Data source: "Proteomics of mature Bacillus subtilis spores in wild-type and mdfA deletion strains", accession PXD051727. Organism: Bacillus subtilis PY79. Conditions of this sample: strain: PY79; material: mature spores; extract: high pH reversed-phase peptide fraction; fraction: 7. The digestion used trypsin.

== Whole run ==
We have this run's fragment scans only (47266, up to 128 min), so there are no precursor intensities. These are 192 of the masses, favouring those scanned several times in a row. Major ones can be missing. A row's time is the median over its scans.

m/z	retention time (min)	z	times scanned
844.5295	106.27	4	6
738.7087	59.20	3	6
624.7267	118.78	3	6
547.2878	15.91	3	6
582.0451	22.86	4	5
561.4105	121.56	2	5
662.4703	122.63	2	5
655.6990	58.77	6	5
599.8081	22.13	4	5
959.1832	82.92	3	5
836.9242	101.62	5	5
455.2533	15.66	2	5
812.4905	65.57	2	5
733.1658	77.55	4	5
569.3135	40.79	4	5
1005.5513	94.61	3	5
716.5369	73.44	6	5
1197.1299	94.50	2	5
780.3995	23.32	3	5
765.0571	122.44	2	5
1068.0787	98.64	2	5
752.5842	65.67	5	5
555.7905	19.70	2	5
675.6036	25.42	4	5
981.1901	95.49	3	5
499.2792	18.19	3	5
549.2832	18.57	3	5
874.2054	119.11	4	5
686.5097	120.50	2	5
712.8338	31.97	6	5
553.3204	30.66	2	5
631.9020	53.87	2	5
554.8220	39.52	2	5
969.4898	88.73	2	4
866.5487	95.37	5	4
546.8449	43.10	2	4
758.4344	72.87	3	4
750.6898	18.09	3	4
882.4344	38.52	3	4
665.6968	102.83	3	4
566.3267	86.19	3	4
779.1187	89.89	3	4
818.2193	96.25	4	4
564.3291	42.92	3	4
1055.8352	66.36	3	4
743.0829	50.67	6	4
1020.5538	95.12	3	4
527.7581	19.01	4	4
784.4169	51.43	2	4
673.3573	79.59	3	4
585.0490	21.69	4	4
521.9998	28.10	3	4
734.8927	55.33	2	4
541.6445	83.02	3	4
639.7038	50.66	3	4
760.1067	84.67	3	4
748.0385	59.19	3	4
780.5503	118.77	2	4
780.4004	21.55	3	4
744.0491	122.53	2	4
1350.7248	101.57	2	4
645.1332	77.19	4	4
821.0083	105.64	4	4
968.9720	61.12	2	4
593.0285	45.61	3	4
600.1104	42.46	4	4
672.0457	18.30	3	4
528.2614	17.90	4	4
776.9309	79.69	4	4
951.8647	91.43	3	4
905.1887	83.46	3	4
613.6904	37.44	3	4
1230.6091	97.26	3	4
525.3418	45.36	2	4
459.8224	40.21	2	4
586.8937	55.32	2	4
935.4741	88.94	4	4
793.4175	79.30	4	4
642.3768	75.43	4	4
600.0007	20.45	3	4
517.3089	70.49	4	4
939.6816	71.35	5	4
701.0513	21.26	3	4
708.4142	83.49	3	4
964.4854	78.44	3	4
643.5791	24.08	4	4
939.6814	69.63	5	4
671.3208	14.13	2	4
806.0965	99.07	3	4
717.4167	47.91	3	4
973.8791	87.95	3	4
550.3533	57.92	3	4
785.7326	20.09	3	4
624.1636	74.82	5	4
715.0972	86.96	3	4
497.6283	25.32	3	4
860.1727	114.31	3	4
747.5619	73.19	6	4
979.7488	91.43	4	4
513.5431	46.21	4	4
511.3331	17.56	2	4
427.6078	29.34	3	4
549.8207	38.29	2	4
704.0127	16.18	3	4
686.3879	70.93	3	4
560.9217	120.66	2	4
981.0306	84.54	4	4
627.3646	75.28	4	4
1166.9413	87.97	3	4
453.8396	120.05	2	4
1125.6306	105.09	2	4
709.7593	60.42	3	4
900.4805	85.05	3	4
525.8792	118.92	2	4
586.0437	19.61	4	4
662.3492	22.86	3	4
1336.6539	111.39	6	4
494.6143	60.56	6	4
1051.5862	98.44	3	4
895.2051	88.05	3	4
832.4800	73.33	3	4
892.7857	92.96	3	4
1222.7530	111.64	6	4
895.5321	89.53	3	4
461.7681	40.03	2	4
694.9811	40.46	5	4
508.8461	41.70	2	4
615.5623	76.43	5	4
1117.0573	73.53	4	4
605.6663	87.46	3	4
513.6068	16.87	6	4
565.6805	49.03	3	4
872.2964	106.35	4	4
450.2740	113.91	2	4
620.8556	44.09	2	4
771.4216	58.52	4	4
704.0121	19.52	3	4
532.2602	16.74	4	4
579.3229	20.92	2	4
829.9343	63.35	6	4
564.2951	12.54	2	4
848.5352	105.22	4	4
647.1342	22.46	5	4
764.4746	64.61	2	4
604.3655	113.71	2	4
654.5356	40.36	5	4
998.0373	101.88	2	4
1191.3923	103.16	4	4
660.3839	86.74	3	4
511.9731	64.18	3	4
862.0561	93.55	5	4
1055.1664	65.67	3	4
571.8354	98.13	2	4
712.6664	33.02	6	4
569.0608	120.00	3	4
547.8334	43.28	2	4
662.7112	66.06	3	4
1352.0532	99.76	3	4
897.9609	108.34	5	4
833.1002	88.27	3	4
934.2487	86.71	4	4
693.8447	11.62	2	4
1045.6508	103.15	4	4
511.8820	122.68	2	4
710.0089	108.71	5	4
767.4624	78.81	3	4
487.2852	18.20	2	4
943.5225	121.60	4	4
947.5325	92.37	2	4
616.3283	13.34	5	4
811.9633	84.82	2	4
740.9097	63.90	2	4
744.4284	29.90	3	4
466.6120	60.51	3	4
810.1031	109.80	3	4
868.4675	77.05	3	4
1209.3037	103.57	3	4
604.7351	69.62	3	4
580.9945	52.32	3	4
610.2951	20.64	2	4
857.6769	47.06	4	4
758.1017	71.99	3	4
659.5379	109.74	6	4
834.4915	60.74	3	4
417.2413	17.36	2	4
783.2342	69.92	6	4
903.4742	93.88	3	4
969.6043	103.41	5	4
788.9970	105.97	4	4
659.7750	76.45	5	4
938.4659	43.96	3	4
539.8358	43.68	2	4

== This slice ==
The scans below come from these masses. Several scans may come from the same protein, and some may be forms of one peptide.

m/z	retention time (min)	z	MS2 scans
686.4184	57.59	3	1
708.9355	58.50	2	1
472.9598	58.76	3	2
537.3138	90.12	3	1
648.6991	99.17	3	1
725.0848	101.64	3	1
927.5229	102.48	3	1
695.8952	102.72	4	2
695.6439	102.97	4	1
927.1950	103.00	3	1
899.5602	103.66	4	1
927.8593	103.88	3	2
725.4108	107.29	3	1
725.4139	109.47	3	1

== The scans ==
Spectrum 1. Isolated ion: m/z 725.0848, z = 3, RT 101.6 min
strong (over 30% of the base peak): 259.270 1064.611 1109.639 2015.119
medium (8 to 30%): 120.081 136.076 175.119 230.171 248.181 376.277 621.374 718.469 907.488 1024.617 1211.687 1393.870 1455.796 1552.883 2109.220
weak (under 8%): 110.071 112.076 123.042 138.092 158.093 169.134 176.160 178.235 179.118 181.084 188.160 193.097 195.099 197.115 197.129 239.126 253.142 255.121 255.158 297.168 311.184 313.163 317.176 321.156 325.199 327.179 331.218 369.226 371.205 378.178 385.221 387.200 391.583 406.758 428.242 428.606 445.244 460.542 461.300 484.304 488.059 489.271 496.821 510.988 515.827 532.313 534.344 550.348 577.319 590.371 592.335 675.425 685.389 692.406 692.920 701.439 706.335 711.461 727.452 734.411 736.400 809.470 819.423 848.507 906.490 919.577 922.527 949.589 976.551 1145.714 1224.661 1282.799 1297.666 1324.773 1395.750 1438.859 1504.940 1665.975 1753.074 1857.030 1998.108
Assigned peaks:
  175.119 y1+
  621.374 y5+
  736.400 y6+
  1109.639 y9+
  1224.661 y10+
  331.218 b1+
  592.335 b3+
  949.589 b4+
  1064.611 b5+
  1211.687 b6+
  1324.773 b7+
  1552.883 b9+
  1665.975 b10+
  158.093 y1-NH3+
  321.156 y2-NH3+
  378.178 y3-NH3+
  489.271 int(DFLI)
  734.411 int(FNK(+229.16)D)
  120.081 imm F
  136.076 imm Y
  230.171 tag ion
Candidates, best first:
1) (+229.16)-TFNK(+229.16)DFLIDLIGYR: 0.99

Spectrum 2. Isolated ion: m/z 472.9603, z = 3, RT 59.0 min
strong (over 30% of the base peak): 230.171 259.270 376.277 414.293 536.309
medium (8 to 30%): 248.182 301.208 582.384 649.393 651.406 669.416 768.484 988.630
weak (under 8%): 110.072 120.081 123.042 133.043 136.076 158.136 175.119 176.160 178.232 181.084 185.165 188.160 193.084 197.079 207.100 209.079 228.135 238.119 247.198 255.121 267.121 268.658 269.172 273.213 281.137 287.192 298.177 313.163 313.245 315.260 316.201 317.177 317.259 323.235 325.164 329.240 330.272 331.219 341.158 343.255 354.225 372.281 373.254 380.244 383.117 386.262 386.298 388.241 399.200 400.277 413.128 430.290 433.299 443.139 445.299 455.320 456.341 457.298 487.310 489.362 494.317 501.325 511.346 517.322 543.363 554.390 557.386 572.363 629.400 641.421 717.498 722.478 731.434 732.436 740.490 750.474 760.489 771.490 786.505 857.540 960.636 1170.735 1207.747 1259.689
Assigned peaks:
  376.277 y1+
  536.309 y2+
  268.658 y2++
  649.393 y3+
  301.208 b1+
  414.293 b2+
  511.346 b3+
  582.384 b4+
  669.416 b5+
  768.484 b6+
  731.434 y4-NH3+
  651.406 b5-H2O+
  750.474 b6-H2O+
  273.213 a1+
  386.298 a2+
  554.390 a4+
  641.421 a5+
  740.490 a6+
  133.043 imm C(cam)
  230.171 tag ion
Candidates, best first:
1) (+229.16)-AIPASVIC(+57.02)K(+229.16): 0.99

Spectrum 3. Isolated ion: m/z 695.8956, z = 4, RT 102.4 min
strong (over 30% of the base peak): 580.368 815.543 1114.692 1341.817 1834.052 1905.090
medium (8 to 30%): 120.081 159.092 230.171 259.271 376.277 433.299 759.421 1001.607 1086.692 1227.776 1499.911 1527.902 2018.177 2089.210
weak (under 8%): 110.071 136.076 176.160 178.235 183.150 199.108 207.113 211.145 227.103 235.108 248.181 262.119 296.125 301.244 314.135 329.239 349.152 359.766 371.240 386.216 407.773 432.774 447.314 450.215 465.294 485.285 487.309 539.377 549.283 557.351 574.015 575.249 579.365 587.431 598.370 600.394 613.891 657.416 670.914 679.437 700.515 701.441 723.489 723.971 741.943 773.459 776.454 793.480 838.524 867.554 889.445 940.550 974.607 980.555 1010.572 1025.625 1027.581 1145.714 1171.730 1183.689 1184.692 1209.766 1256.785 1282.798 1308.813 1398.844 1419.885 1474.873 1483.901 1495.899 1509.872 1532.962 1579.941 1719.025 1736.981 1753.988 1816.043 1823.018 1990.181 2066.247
Assigned peaks:
  376.277 y1+
  433.299 y2+
  580.368 y3+
  679.437 y4+
  793.480 y5+
  940.550 y6+
  1027.581 y7+
  587.431 b1+
  700.515 b2+
  815.543 b3+
  1001.607 b5+
  1114.692 b6+
  1227.776 b7+
  1341.817 b8+
  1527.902 b9+
  1753.988 b11+
  776.454 y5-NH3+
  1209.766 b7-H2O+
  1736.981 b11-NH3+
  1823.018 b12-H2O+
  1086.692 a6+
  1499.911 a9+
  199.108 int(PE-CO)
  207.113 int(SF-CO)
  227.103 int(PE)
  235.108 int(SF)
  262.119 int(FN)
  296.125 int(PES-H2O)
  314.135 int(PES)
  349.152 int(SFN)
  575.249 int(PESFN)
  120.081 imm F
  159.092 imm W
  230.171 tag ion
Candidates, best first:
1) (+229.16)-K(+229.16)LN(+0.98)GELINWPESFNVFGK(+229.16): 0.99

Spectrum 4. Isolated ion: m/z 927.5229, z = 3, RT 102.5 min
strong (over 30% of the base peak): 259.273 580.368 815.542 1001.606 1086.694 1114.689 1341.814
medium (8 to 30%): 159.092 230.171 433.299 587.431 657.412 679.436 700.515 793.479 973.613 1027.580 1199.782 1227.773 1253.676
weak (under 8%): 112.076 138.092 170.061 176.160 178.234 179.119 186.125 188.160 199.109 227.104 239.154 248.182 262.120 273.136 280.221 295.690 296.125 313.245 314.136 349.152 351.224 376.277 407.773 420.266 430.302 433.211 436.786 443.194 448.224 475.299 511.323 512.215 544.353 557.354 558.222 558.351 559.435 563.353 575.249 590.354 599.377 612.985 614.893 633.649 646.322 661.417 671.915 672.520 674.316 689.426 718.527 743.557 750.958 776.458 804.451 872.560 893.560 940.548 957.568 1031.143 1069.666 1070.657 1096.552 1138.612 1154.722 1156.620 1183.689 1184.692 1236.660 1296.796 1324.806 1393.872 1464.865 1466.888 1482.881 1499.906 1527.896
Same neutral mass as scan 3, in a different charge state and at about the same time. Recurring here: scan 3's b9+, y1+, y2+, y3+, y4+, y5+, y6+ and y7+.
Assigned peaks:
  376.277 y1+
  433.299 y2+
  580.368 y3+
  679.436 y4+
  793.479 y5+
  940.548 y6+
  1027.580 y7+
  1156.620 y8+
  1253.676 y9+
  587.431 b1+
  700.515 b2+
  815.542 b3+
  872.560 b4+
  436.786 b4++
  1001.606 b5+
  1114.689 b6+
  1227.773 b7+
  1341.814 b8+
  1527.896 b9+
  776.458 y5-NH3+
  1138.612 y8-H2O+
  1236.660 y9-NH3+
  559.435 a1+
  672.520 a2+
  973.613 a5+
  1086.694 a6+
  1199.782 a7+
  1499.906 a9+
  199.109 int(PE-CO)
  227.104 int(PE)
  262.120 int(FN)
  296.125 int(PES-H2O)
  314.136 int(PES)
  349.152 int(SFN)
  448.224 int(SFNV)
  575.249 int(PESFN)
  674.316 int(PESFNV)
  159.092 imm W
  230.171 tag ion
Candidates, best first:
1) (+229.16)-K(+229.16)LN(+0.98)GELINWPESFNVFGK(+229.16): 0.99

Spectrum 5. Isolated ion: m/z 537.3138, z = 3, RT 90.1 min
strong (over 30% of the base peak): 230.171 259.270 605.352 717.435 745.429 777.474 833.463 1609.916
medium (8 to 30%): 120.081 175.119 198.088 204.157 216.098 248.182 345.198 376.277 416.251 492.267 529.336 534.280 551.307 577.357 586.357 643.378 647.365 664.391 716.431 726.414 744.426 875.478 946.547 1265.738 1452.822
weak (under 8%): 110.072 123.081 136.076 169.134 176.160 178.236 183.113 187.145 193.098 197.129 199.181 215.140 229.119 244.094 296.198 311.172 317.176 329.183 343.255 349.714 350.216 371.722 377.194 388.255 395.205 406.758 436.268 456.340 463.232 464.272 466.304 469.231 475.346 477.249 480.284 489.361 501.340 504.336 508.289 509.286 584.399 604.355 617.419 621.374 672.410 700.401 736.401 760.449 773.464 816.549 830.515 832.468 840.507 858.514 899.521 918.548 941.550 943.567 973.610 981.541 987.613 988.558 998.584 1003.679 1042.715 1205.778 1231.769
Assigned peaks:
  175.119 y1+
  551.307 y4+
  664.391 y5+
  777.474 y6+
  1265.738 y10+
  345.198 b1+
  492.267 b2+
  605.352 b3+
  833.463 b5+
  946.547 b6+
  534.280 y4-NH3+
  647.365 y5-NH3+
  760.449 y6-NH3+
  875.478 y7-NH3+
  988.558 y8-NH3+
  464.272 a2+
  577.357 a3+
  918.548 a6+
  377.194 int(GYR)
  120.081 imm F
  136.076 imm Y
  230.171 tag ion
Candidates, best first:
1) (+229.16)-DFLIDLIGYRR: 0.99

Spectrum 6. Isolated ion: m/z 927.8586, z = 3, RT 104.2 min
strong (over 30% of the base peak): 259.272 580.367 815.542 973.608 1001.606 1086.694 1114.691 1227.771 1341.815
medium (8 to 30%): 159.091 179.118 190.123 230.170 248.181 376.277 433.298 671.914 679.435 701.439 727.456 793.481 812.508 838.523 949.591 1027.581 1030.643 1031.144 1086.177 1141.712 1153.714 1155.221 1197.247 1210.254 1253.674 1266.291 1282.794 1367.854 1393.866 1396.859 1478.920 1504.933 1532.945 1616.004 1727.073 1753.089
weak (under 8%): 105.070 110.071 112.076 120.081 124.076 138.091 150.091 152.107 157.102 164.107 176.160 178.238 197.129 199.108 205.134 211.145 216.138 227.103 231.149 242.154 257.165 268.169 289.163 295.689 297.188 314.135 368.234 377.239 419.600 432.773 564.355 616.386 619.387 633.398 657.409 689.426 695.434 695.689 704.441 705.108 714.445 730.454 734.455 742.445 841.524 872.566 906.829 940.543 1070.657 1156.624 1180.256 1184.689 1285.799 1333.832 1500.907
Assigned peaks:
  376.277 y1+
  433.298 y2+
  580.367 y3+
  679.435 y4+
  793.481 y5+
  940.543 y6+
  1027.581 y7+
  1156.624 y8+
  1253.674 y9+
  815.542 b3+
  872.566 b4+
  1001.606 b5+
  1114.691 b6+
  1227.771 b7+
  1341.815 b8+
  973.608 a5+
  1086.694 a6+
  314.135 int(PES)
  120.081 imm F
  159.091 imm W
  230.170 tag ion
Candidates, best first:
1) (+229.16)-K(+229.16)LN(+0.98)GELINWPESFNVFGK(+229.16) with an M+1 precursor: 0.90

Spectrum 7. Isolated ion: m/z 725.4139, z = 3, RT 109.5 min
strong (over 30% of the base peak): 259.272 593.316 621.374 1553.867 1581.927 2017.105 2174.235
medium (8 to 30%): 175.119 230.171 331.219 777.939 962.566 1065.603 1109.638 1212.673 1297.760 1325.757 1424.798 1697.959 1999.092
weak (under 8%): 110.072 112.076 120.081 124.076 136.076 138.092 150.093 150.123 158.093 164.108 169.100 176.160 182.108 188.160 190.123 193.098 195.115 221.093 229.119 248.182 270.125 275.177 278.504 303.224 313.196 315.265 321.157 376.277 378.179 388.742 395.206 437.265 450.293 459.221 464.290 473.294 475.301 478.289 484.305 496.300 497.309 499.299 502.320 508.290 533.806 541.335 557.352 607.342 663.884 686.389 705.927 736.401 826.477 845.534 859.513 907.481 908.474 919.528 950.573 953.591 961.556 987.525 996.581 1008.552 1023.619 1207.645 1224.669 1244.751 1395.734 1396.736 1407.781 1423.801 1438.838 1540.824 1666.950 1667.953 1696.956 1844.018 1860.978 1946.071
Compared with scan 1, this peptide measures about 0.99 Da heavier. Shared peaks include scan 1's b1+, y1+, y5+, y6+, y9+ and y10+. Shifted by that mass: that scan's b3+ to 593.316, b4+ to 950.573, b5+ to 1065.603, b6+ to 1212.673, b7+ to 1325.757.
Assigned peaks:
  175.119 y1+
  395.206 y3+
  508.290 y4+
  621.374 y5+
  736.401 y6+
  962.566 y8+
  1109.638 y9+
  1224.669 y10+
  1581.927 y11+
  1696.956 y12+
  1844.018 y13+
  331.219 b1+
  478.289 b2+
  593.316 b3+
  950.573 b4+
  1065.603 b5+
  1212.673 b6+
  1325.757 b7+
  1438.838 b8+
  1553.867 b9+
  1666.950 b10+
  158.093 y1-NH3+
  321.157 y2-NH3+
  378.179 y3-NH3+
  1207.645 y10-NH3+
  303.224 a1+
  450.293 a2+
  1297.760 a7+
  2174.235 precursor+
  120.081 imm F
  136.076 imm Y
  230.171 tag ion
  1667.953 b10+ M+1
  1697.959 y12+ M+1
Candidates, best first:
1) (+229.16)-TFN(+0.98)K(+229.16)DFLIDLIGYR: 0.99

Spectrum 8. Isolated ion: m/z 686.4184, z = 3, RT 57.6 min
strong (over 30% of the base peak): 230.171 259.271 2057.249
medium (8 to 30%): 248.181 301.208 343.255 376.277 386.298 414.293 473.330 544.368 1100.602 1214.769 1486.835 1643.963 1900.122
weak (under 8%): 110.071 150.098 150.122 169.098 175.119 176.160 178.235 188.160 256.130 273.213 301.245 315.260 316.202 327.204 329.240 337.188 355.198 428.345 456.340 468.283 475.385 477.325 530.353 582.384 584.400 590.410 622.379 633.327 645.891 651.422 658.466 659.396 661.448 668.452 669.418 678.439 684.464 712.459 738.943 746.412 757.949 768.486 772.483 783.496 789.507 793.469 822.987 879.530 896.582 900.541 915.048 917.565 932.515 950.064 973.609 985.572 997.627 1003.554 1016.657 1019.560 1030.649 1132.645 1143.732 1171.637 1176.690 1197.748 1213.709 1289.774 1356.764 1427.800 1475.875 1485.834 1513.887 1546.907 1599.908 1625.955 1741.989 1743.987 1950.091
Against scan 2, this peptide measures about 640.37 Da heavier. The peaks in common include scan 2's b1+, b2+, b4+, b5+, b6+ and y1+. Shifted by that mass: that scan's y2+ to 1176.690 (y6+ here), y3+ to 1289.774 (y7+ here).
Assigned peaks:
  376.277 y1+
  473.330 y2+
  544.368 y3+
  659.396 y4+
  1016.657 y5+
  1176.690 y6+
  1289.774 y7+
  1475.875 y9+
  1546.907 y10+
  1643.963 y11+
  301.208 b1+
  414.293 b2+
  582.384 b4+
  669.418 b5+
  768.486 b6+
  1513.887 b10+
  1625.955 y11-H2O+
  273.213 a1+
  386.298 a2+
  2057.249 precursor+
  256.130 int(PAS)
  355.198 int(PASV)
  468.283 int(PASVI)
  633.327 int(C(+57.02)K(+229.16)D)
  746.412 int(IC(+57.02)K(+229.16)D)
  230.171 tag ion
Candidates, best first:
1) (+229.16)-AIPASVIC(+57.02)K(+229.16)DAPK(+229.16): 0.99
Further peaks fit a co-eluting peptide: (+229.16)-LIQQAITK(+229.16) [z=2] - b2+ 456.340, y2+ 477.325, b3+ 584.400, y3+ 590.410, y4+ 661.448, b4+ 712.459, b5+ 783.496, y5+ 789.507, b6+ 896.582, y6+ 917.565, b7+ 997.627, y7+ 1030.649

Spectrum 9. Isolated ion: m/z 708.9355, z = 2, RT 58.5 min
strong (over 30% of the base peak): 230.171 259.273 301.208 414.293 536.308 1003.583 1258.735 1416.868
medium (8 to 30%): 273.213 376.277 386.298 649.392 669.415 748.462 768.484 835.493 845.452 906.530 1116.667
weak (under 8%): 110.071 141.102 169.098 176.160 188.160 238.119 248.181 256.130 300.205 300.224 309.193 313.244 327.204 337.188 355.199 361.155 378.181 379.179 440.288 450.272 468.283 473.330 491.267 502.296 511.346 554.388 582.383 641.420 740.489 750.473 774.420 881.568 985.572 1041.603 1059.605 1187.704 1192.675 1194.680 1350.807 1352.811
Same neutral mass as scan 2, in a different charge state. Shared peaks include scan 2's b2+, b3+, b4+, b5+, b6+, y1+, y2+ and y3+.
Assigned peaks:
  376.277 y1+
  536.308 y2+
  649.392 y3+
  748.462 y4+
  835.493 y5+
  906.530 y6+
  1003.583 y7+
  502.296 y7++
  1116.667 y8+
  301.208 b1+
  414.293 b2+
  511.346 b3+
  582.383 b4+
  669.415 b5+
  768.484 b6+
  881.568 b7+
  1041.603 b8+
  985.572 y7-H2O+
  750.473 b6-H2O+
  273.213 a1+
  386.298 a2+
  554.388 a4+
  641.420 a5+
  740.489 a6+
  1416.868 precursor+
  141.102 int(PA-CO)
  169.098 int(PA)
  238.119 int(PAS-H2O)
  256.130 int(PAS)
  355.199 int(PASV)
  468.283 int(PASVI)
  230.171 tag ion
Candidates, best first:
1) (+229.16)-AIPASVIC(+57.02)K(+229.16): 0.99

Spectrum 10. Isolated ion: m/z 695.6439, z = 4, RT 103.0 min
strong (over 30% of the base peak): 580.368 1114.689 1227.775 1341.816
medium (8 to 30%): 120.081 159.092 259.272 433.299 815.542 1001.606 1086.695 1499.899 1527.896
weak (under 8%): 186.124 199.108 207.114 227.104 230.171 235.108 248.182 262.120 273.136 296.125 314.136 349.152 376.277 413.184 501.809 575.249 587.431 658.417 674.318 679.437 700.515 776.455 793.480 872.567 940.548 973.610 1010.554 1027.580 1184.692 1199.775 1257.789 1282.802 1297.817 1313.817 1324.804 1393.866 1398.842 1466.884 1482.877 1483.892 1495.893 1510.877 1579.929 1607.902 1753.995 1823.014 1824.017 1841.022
Compared with scan 4, this peptide measures about 1.00 Da lighter. Recurring here: scan 4's b2+, y1+, y2+, y3+, y4+, y5+, y6+ and y7+.
Assigned peaks:
  376.277 y1+
  433.299 y2+
  580.368 y3+
  679.437 y4+
  793.480 y5+
  940.548 y6+
  1027.580 y7+
  587.431 b1+
  700.515 b2+
  776.455 y5-NH3+
  1010.554 y7-NH3+
  1823.014 b12-NH3+
  296.125 int(PES-H2O)
  314.136 int(PES)
  349.152 int(SFN)
  413.184 int(WPE)
  575.249 int(PESFN)
  674.318 int(PESFNV)
  120.081 imm F
  159.092 imm W
  230.171 tag ion
  1824.017 b12-NH3+ M+1
Candidates, best first:
1) (+229.16)-K(+229.16)LNGELINWPESFNVFGK(+229.16): 0.90

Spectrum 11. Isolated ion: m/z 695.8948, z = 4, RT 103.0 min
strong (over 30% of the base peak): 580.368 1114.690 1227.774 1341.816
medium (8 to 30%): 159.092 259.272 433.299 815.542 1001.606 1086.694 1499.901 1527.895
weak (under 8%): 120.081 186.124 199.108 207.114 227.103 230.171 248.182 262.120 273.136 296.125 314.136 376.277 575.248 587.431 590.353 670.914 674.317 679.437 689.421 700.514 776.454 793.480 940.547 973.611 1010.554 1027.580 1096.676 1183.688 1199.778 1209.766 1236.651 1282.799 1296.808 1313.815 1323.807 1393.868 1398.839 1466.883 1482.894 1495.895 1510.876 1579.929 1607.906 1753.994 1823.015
Same precursor as scan 3. The peaks in common include scan 3's b11+, y1+, y2+, y3+, y4+, y5+, y6+ and y7+.
Assigned peaks:
  376.277 y1+
  433.299 y2+
  580.368 y3+
  679.437 y4+
  793.480 y5+
  940.547 y6+
  1027.580 y7+
  587.431 b1+
  700.514 b2+
  815.542 b3+
  1001.606 b5+
  1114.690 b6+
  1227.774 b7+
  1341.816 b8+
  1527.895 b9+
  1753.994 b11+
  776.454 y5-NH3+
  1010.554 y7-NH3+
  1236.651 y9-NH3+
  1096.676 b6-H2O+
  1209.766 b7-H2O+
  1323.807 b8-H2O+
  1510.876 b9-NH3+
  1823.015 b12-H2O+
  973.611 a5+
  1086.694 a6+
  1199.778 a7+
  1313.815 a8+
  1499.901 a9+
  199.108 int(PE-CO)
  227.103 int(PE)
  262.120 int(FN)
  296.125 int(PES-H2O)
  314.136 int(PES)
  575.248 int(PESFN)
  674.317 int(PESFNV)
  120.081 imm F
  159.092 imm W
  230.171 tag ion
Candidates, best first:
1) (+229.16)-K(+229.16)LN(+0.98)GELINWPESFNVFGK(+229.16): 0.99

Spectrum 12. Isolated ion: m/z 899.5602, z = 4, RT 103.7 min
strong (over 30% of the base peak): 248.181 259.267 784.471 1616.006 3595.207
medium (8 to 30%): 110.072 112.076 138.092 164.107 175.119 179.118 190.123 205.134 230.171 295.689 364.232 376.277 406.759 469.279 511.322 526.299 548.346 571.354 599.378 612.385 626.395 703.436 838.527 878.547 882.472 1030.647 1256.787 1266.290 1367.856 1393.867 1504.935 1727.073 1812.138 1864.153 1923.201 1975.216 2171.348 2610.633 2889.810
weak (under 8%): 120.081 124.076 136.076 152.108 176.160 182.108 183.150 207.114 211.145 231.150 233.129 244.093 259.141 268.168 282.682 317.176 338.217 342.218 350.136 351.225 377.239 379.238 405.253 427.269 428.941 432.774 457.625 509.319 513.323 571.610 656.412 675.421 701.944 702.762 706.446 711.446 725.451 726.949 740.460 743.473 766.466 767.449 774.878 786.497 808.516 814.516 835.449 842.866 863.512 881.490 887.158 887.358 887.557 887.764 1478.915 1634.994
Assigned peaks: none
Candidates, best first: no reliable match

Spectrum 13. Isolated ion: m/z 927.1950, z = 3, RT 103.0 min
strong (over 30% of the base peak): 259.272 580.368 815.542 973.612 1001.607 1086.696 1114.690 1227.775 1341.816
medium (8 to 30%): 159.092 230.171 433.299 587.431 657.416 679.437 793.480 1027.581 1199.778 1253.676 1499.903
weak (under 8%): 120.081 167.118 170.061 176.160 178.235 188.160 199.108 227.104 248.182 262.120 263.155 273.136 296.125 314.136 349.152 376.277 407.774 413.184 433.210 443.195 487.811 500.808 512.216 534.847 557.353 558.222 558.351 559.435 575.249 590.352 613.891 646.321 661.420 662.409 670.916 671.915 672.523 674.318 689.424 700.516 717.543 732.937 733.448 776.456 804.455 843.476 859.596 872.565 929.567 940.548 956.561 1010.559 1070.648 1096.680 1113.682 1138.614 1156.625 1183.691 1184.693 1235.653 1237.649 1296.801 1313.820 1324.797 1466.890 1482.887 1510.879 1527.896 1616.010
Same neutral mass as scan 10, at another charge and at about the same time. The peaks in common include that scan's b2+, y1+, y2+, y3+, y4+, y5+, y6+ and y7+.
Assigned peaks:
  376.277 y1+
  433.299 y2+
  580.368 y3+
  679.437 y4+
  793.480 y5+
  940.548 y6+
  1027.581 y7+
  1156.625 y8+
  1253.676 y9+
  587.431 b1+
  700.516 b2+
  557.353 b6++
  670.916 b8++
  662.409 y4-NH3+
  776.456 y5-NH3+
  1010.559 y7-NH3+
  1138.614 y8-H2O+
  1096.680 b6-NH3+
  559.435 a1+
  672.523 a2+
  296.125 int(PES-H2O)
  314.136 int(PES)
  349.152 int(SFN)
  413.184 int(WPE)
  575.249 int(PESFN)
  674.318 int(PESFNV)
  120.081 imm F
  159.092 imm W
  230.171 tag ion
Candidates, best first:
1) (+229.16)-K(+229.16)LNGELINWPESFNVFGK(+229.16): 0.99

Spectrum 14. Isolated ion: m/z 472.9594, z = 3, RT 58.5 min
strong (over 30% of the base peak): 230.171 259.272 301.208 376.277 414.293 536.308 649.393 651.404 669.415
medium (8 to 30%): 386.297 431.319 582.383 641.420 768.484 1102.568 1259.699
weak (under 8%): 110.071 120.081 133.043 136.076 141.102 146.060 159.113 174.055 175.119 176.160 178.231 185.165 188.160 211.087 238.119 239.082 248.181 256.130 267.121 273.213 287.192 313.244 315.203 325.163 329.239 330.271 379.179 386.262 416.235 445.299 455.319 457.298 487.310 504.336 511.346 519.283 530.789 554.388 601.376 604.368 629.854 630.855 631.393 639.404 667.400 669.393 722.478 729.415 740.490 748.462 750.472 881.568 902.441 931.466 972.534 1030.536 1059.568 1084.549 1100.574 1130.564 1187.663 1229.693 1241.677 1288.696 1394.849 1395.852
Same neutral mass as scan 9, in a different charge state and at about the same time. Recurring here: that scan's b4+, b5+, b6+, b7+, y1+, y2+, y3+ and y4+.
Assigned peaks:
  376.277 y1+
  536.308 y2+
  649.393 y3+
  748.462 y4+
  301.208 b1+
  414.293 b2+
  511.346 b3+
  582.383 b4+
  669.415 b5+
  768.484 b6+
  881.568 b7+
  519.283 y2-NH3+
  651.404 b5-H2O+
  750.472 b6-H2O+
  273.213 a1+
  386.297 a2+
  554.388 a4+
  641.420 a5+
  740.490 a6+
  238.119 int(PAS-H2O)
  256.130 int(PAS)
  133.043 imm C(cam)
  230.171 tag ion
Candidates, best first:
1) (+229.16)-AIPASVIC(+57.02)K(+229.16): 0.99

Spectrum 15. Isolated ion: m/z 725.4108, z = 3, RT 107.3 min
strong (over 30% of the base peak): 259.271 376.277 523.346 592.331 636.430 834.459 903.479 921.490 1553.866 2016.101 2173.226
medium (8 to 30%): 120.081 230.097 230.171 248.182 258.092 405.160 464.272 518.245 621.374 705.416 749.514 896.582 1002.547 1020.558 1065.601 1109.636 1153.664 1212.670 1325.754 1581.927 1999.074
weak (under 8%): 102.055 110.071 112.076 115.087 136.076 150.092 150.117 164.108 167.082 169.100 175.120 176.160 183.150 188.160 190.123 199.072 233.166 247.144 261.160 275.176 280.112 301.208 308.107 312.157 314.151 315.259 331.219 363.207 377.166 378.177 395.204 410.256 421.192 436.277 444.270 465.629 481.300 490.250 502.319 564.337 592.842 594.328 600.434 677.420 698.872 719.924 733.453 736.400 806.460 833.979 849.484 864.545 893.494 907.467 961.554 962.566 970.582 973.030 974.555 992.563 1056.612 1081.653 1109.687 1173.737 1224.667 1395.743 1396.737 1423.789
The same precursor as scan 7, but 2 min earlier. Recurring here: that scan's y1+, y3+, y5+, y6+, y8+, y9+, y10+ and y11+.
Assigned peaks:
  175.120 y1+
  395.204 y3+
  621.374 y5+
  736.400 y6+
  849.484 y7+
  962.566 y8+
  1109.636 y9+
  1224.667 y10+
  1581.927 y11+
  331.219 b1+
  1065.601 b5+
  1212.670 b6+
  1325.754 b7+
  719.924 b8++
  1553.866 b9+
  833.979 b10++
  378.177 y3-NH3+
  120.081 imm F
  136.076 imm Y
  230.171 tag ion
Candidates, best first:
1) (+229.16)-TFN(+0.98)K(+229.16)DFLIDLIGYR: 0.95
Further peaks fit a co-eluting peptide: (+229.16)-AYQIESVPC(+57.02)FLLFK(+229.16) [z=3] - y1+ 376.277, b2+ 464.272, y2+ 523.346, b3+ 592.331, y3+ 636.430, b4+ 705.416, y4+ 749.514, b5+ 834.459, y5+ 896.582, b6+ 921.490, b7+ 1020.558, y6+ 1056.612, y7+ 1153.664

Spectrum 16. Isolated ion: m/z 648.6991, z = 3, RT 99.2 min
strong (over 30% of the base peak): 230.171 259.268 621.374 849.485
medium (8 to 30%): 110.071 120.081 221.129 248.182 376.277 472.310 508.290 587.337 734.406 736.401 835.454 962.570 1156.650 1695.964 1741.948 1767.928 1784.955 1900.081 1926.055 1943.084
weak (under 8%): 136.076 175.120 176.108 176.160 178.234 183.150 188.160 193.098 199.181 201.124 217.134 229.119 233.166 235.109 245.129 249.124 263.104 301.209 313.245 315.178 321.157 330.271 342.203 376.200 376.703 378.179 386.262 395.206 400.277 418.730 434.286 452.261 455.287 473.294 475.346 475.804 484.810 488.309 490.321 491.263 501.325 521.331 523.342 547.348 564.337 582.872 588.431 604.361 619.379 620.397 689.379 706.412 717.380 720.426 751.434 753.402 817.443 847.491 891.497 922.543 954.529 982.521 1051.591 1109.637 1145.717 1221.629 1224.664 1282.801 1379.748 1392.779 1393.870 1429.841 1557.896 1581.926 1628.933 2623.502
Relative to scan 1, the neutral mass is about 229.16 Da lighter. Recurring here: that scan's y1+, y5+, y6+, y9+ and y10+. Shifted by that mass: that scan's b4+ to 720.426, b5+ to 835.454, b6+ to 982.521.
Assigned peaks:
  175.120 y1+
  395.206 y3+
  508.290 y4+
  621.374 y5+
  736.401 y6+
  849.485 y7+
  962.570 y8+
  1109.637 y9+
  1224.664 y10+
  1581.926 y11+
  1695.964 y12+
  249.124 b2+
  720.426 b4+
  835.454 b5+
  982.521 b6+
  321.157 y2-NH3+
  378.179 y3-NH3+
  491.263 y4-NH3+
  817.443 b5-H2O+
  221.129 a2+
  954.529 a6+
  342.203 int(LID)
  455.287 int(LIDL)
  587.337 int(NK(+229.16)D)
  619.379 int(FNK(+229.16))
  734.406 int(FNK(+229.16)D)
  120.081 imm F
  136.076 imm Y
  230.171 tag ion
Candidates, best first:
1) TFNK(+229.16)DFLIDLIGYR: 0.99

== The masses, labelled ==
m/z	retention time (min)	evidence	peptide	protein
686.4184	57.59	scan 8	(+229.16)-AIPASVIC(+57.02)K(+229.16)DAPK(+229.16)	odhA
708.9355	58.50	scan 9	(+229.16)-AIPASVIC(+57.02)K(+229.16)	odhA
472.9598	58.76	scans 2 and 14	(+229.16)-AIPASVIC(+57.02)K(+229.16)	odhA
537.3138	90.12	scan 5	(+229.16)-DFLIDLIGYRR	odhA
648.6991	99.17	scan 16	TFNK(+229.16)DFLIDLIGYR	odhA
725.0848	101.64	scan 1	(+229.16)-TFNK(+229.16)DFLIDLIGYR	odhA
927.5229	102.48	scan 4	(+229.16)-K(+229.16)LN(+0.98)GELINWPESFNVFGK(+229.16)	odhA
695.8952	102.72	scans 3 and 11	(+229.16)-K(+229.16)LN(+0.98)GELINWPESFNVFGK(+229.16)	odhA
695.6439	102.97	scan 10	(+229.16)-K(+229.16)LNGELINWPESFNVFGK(+229.16)	odhA
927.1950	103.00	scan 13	(+229.16)-K(+229.16)LNGELINWPESFNVFGK(+229.16)	odhA
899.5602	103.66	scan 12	unassigned	-
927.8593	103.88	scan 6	(+229.16)-K(+229.16)LN(+0.98)GELINWPESFNVFGK(+229.16) with an M+1 precursor	odhA
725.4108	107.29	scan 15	(+229.16)-TFN(+0.98)K(+229.16)DFLIDLIGYR	odhA
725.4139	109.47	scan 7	(+229.16)-TFN(+0.98)K(+229.16)DFLIDLIGYR	odhA

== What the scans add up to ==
- Scans 1, 2, 3, 4, 5, 6, 7, 8, 9, 10, 11, 13, 14, 15 and 16: 5 peptides of 2-oxoglutarate dehydrogenase E1 component (odhA, P23129). These scans cover residues 122-134, 448-462 and 560-577 of its 944 residues.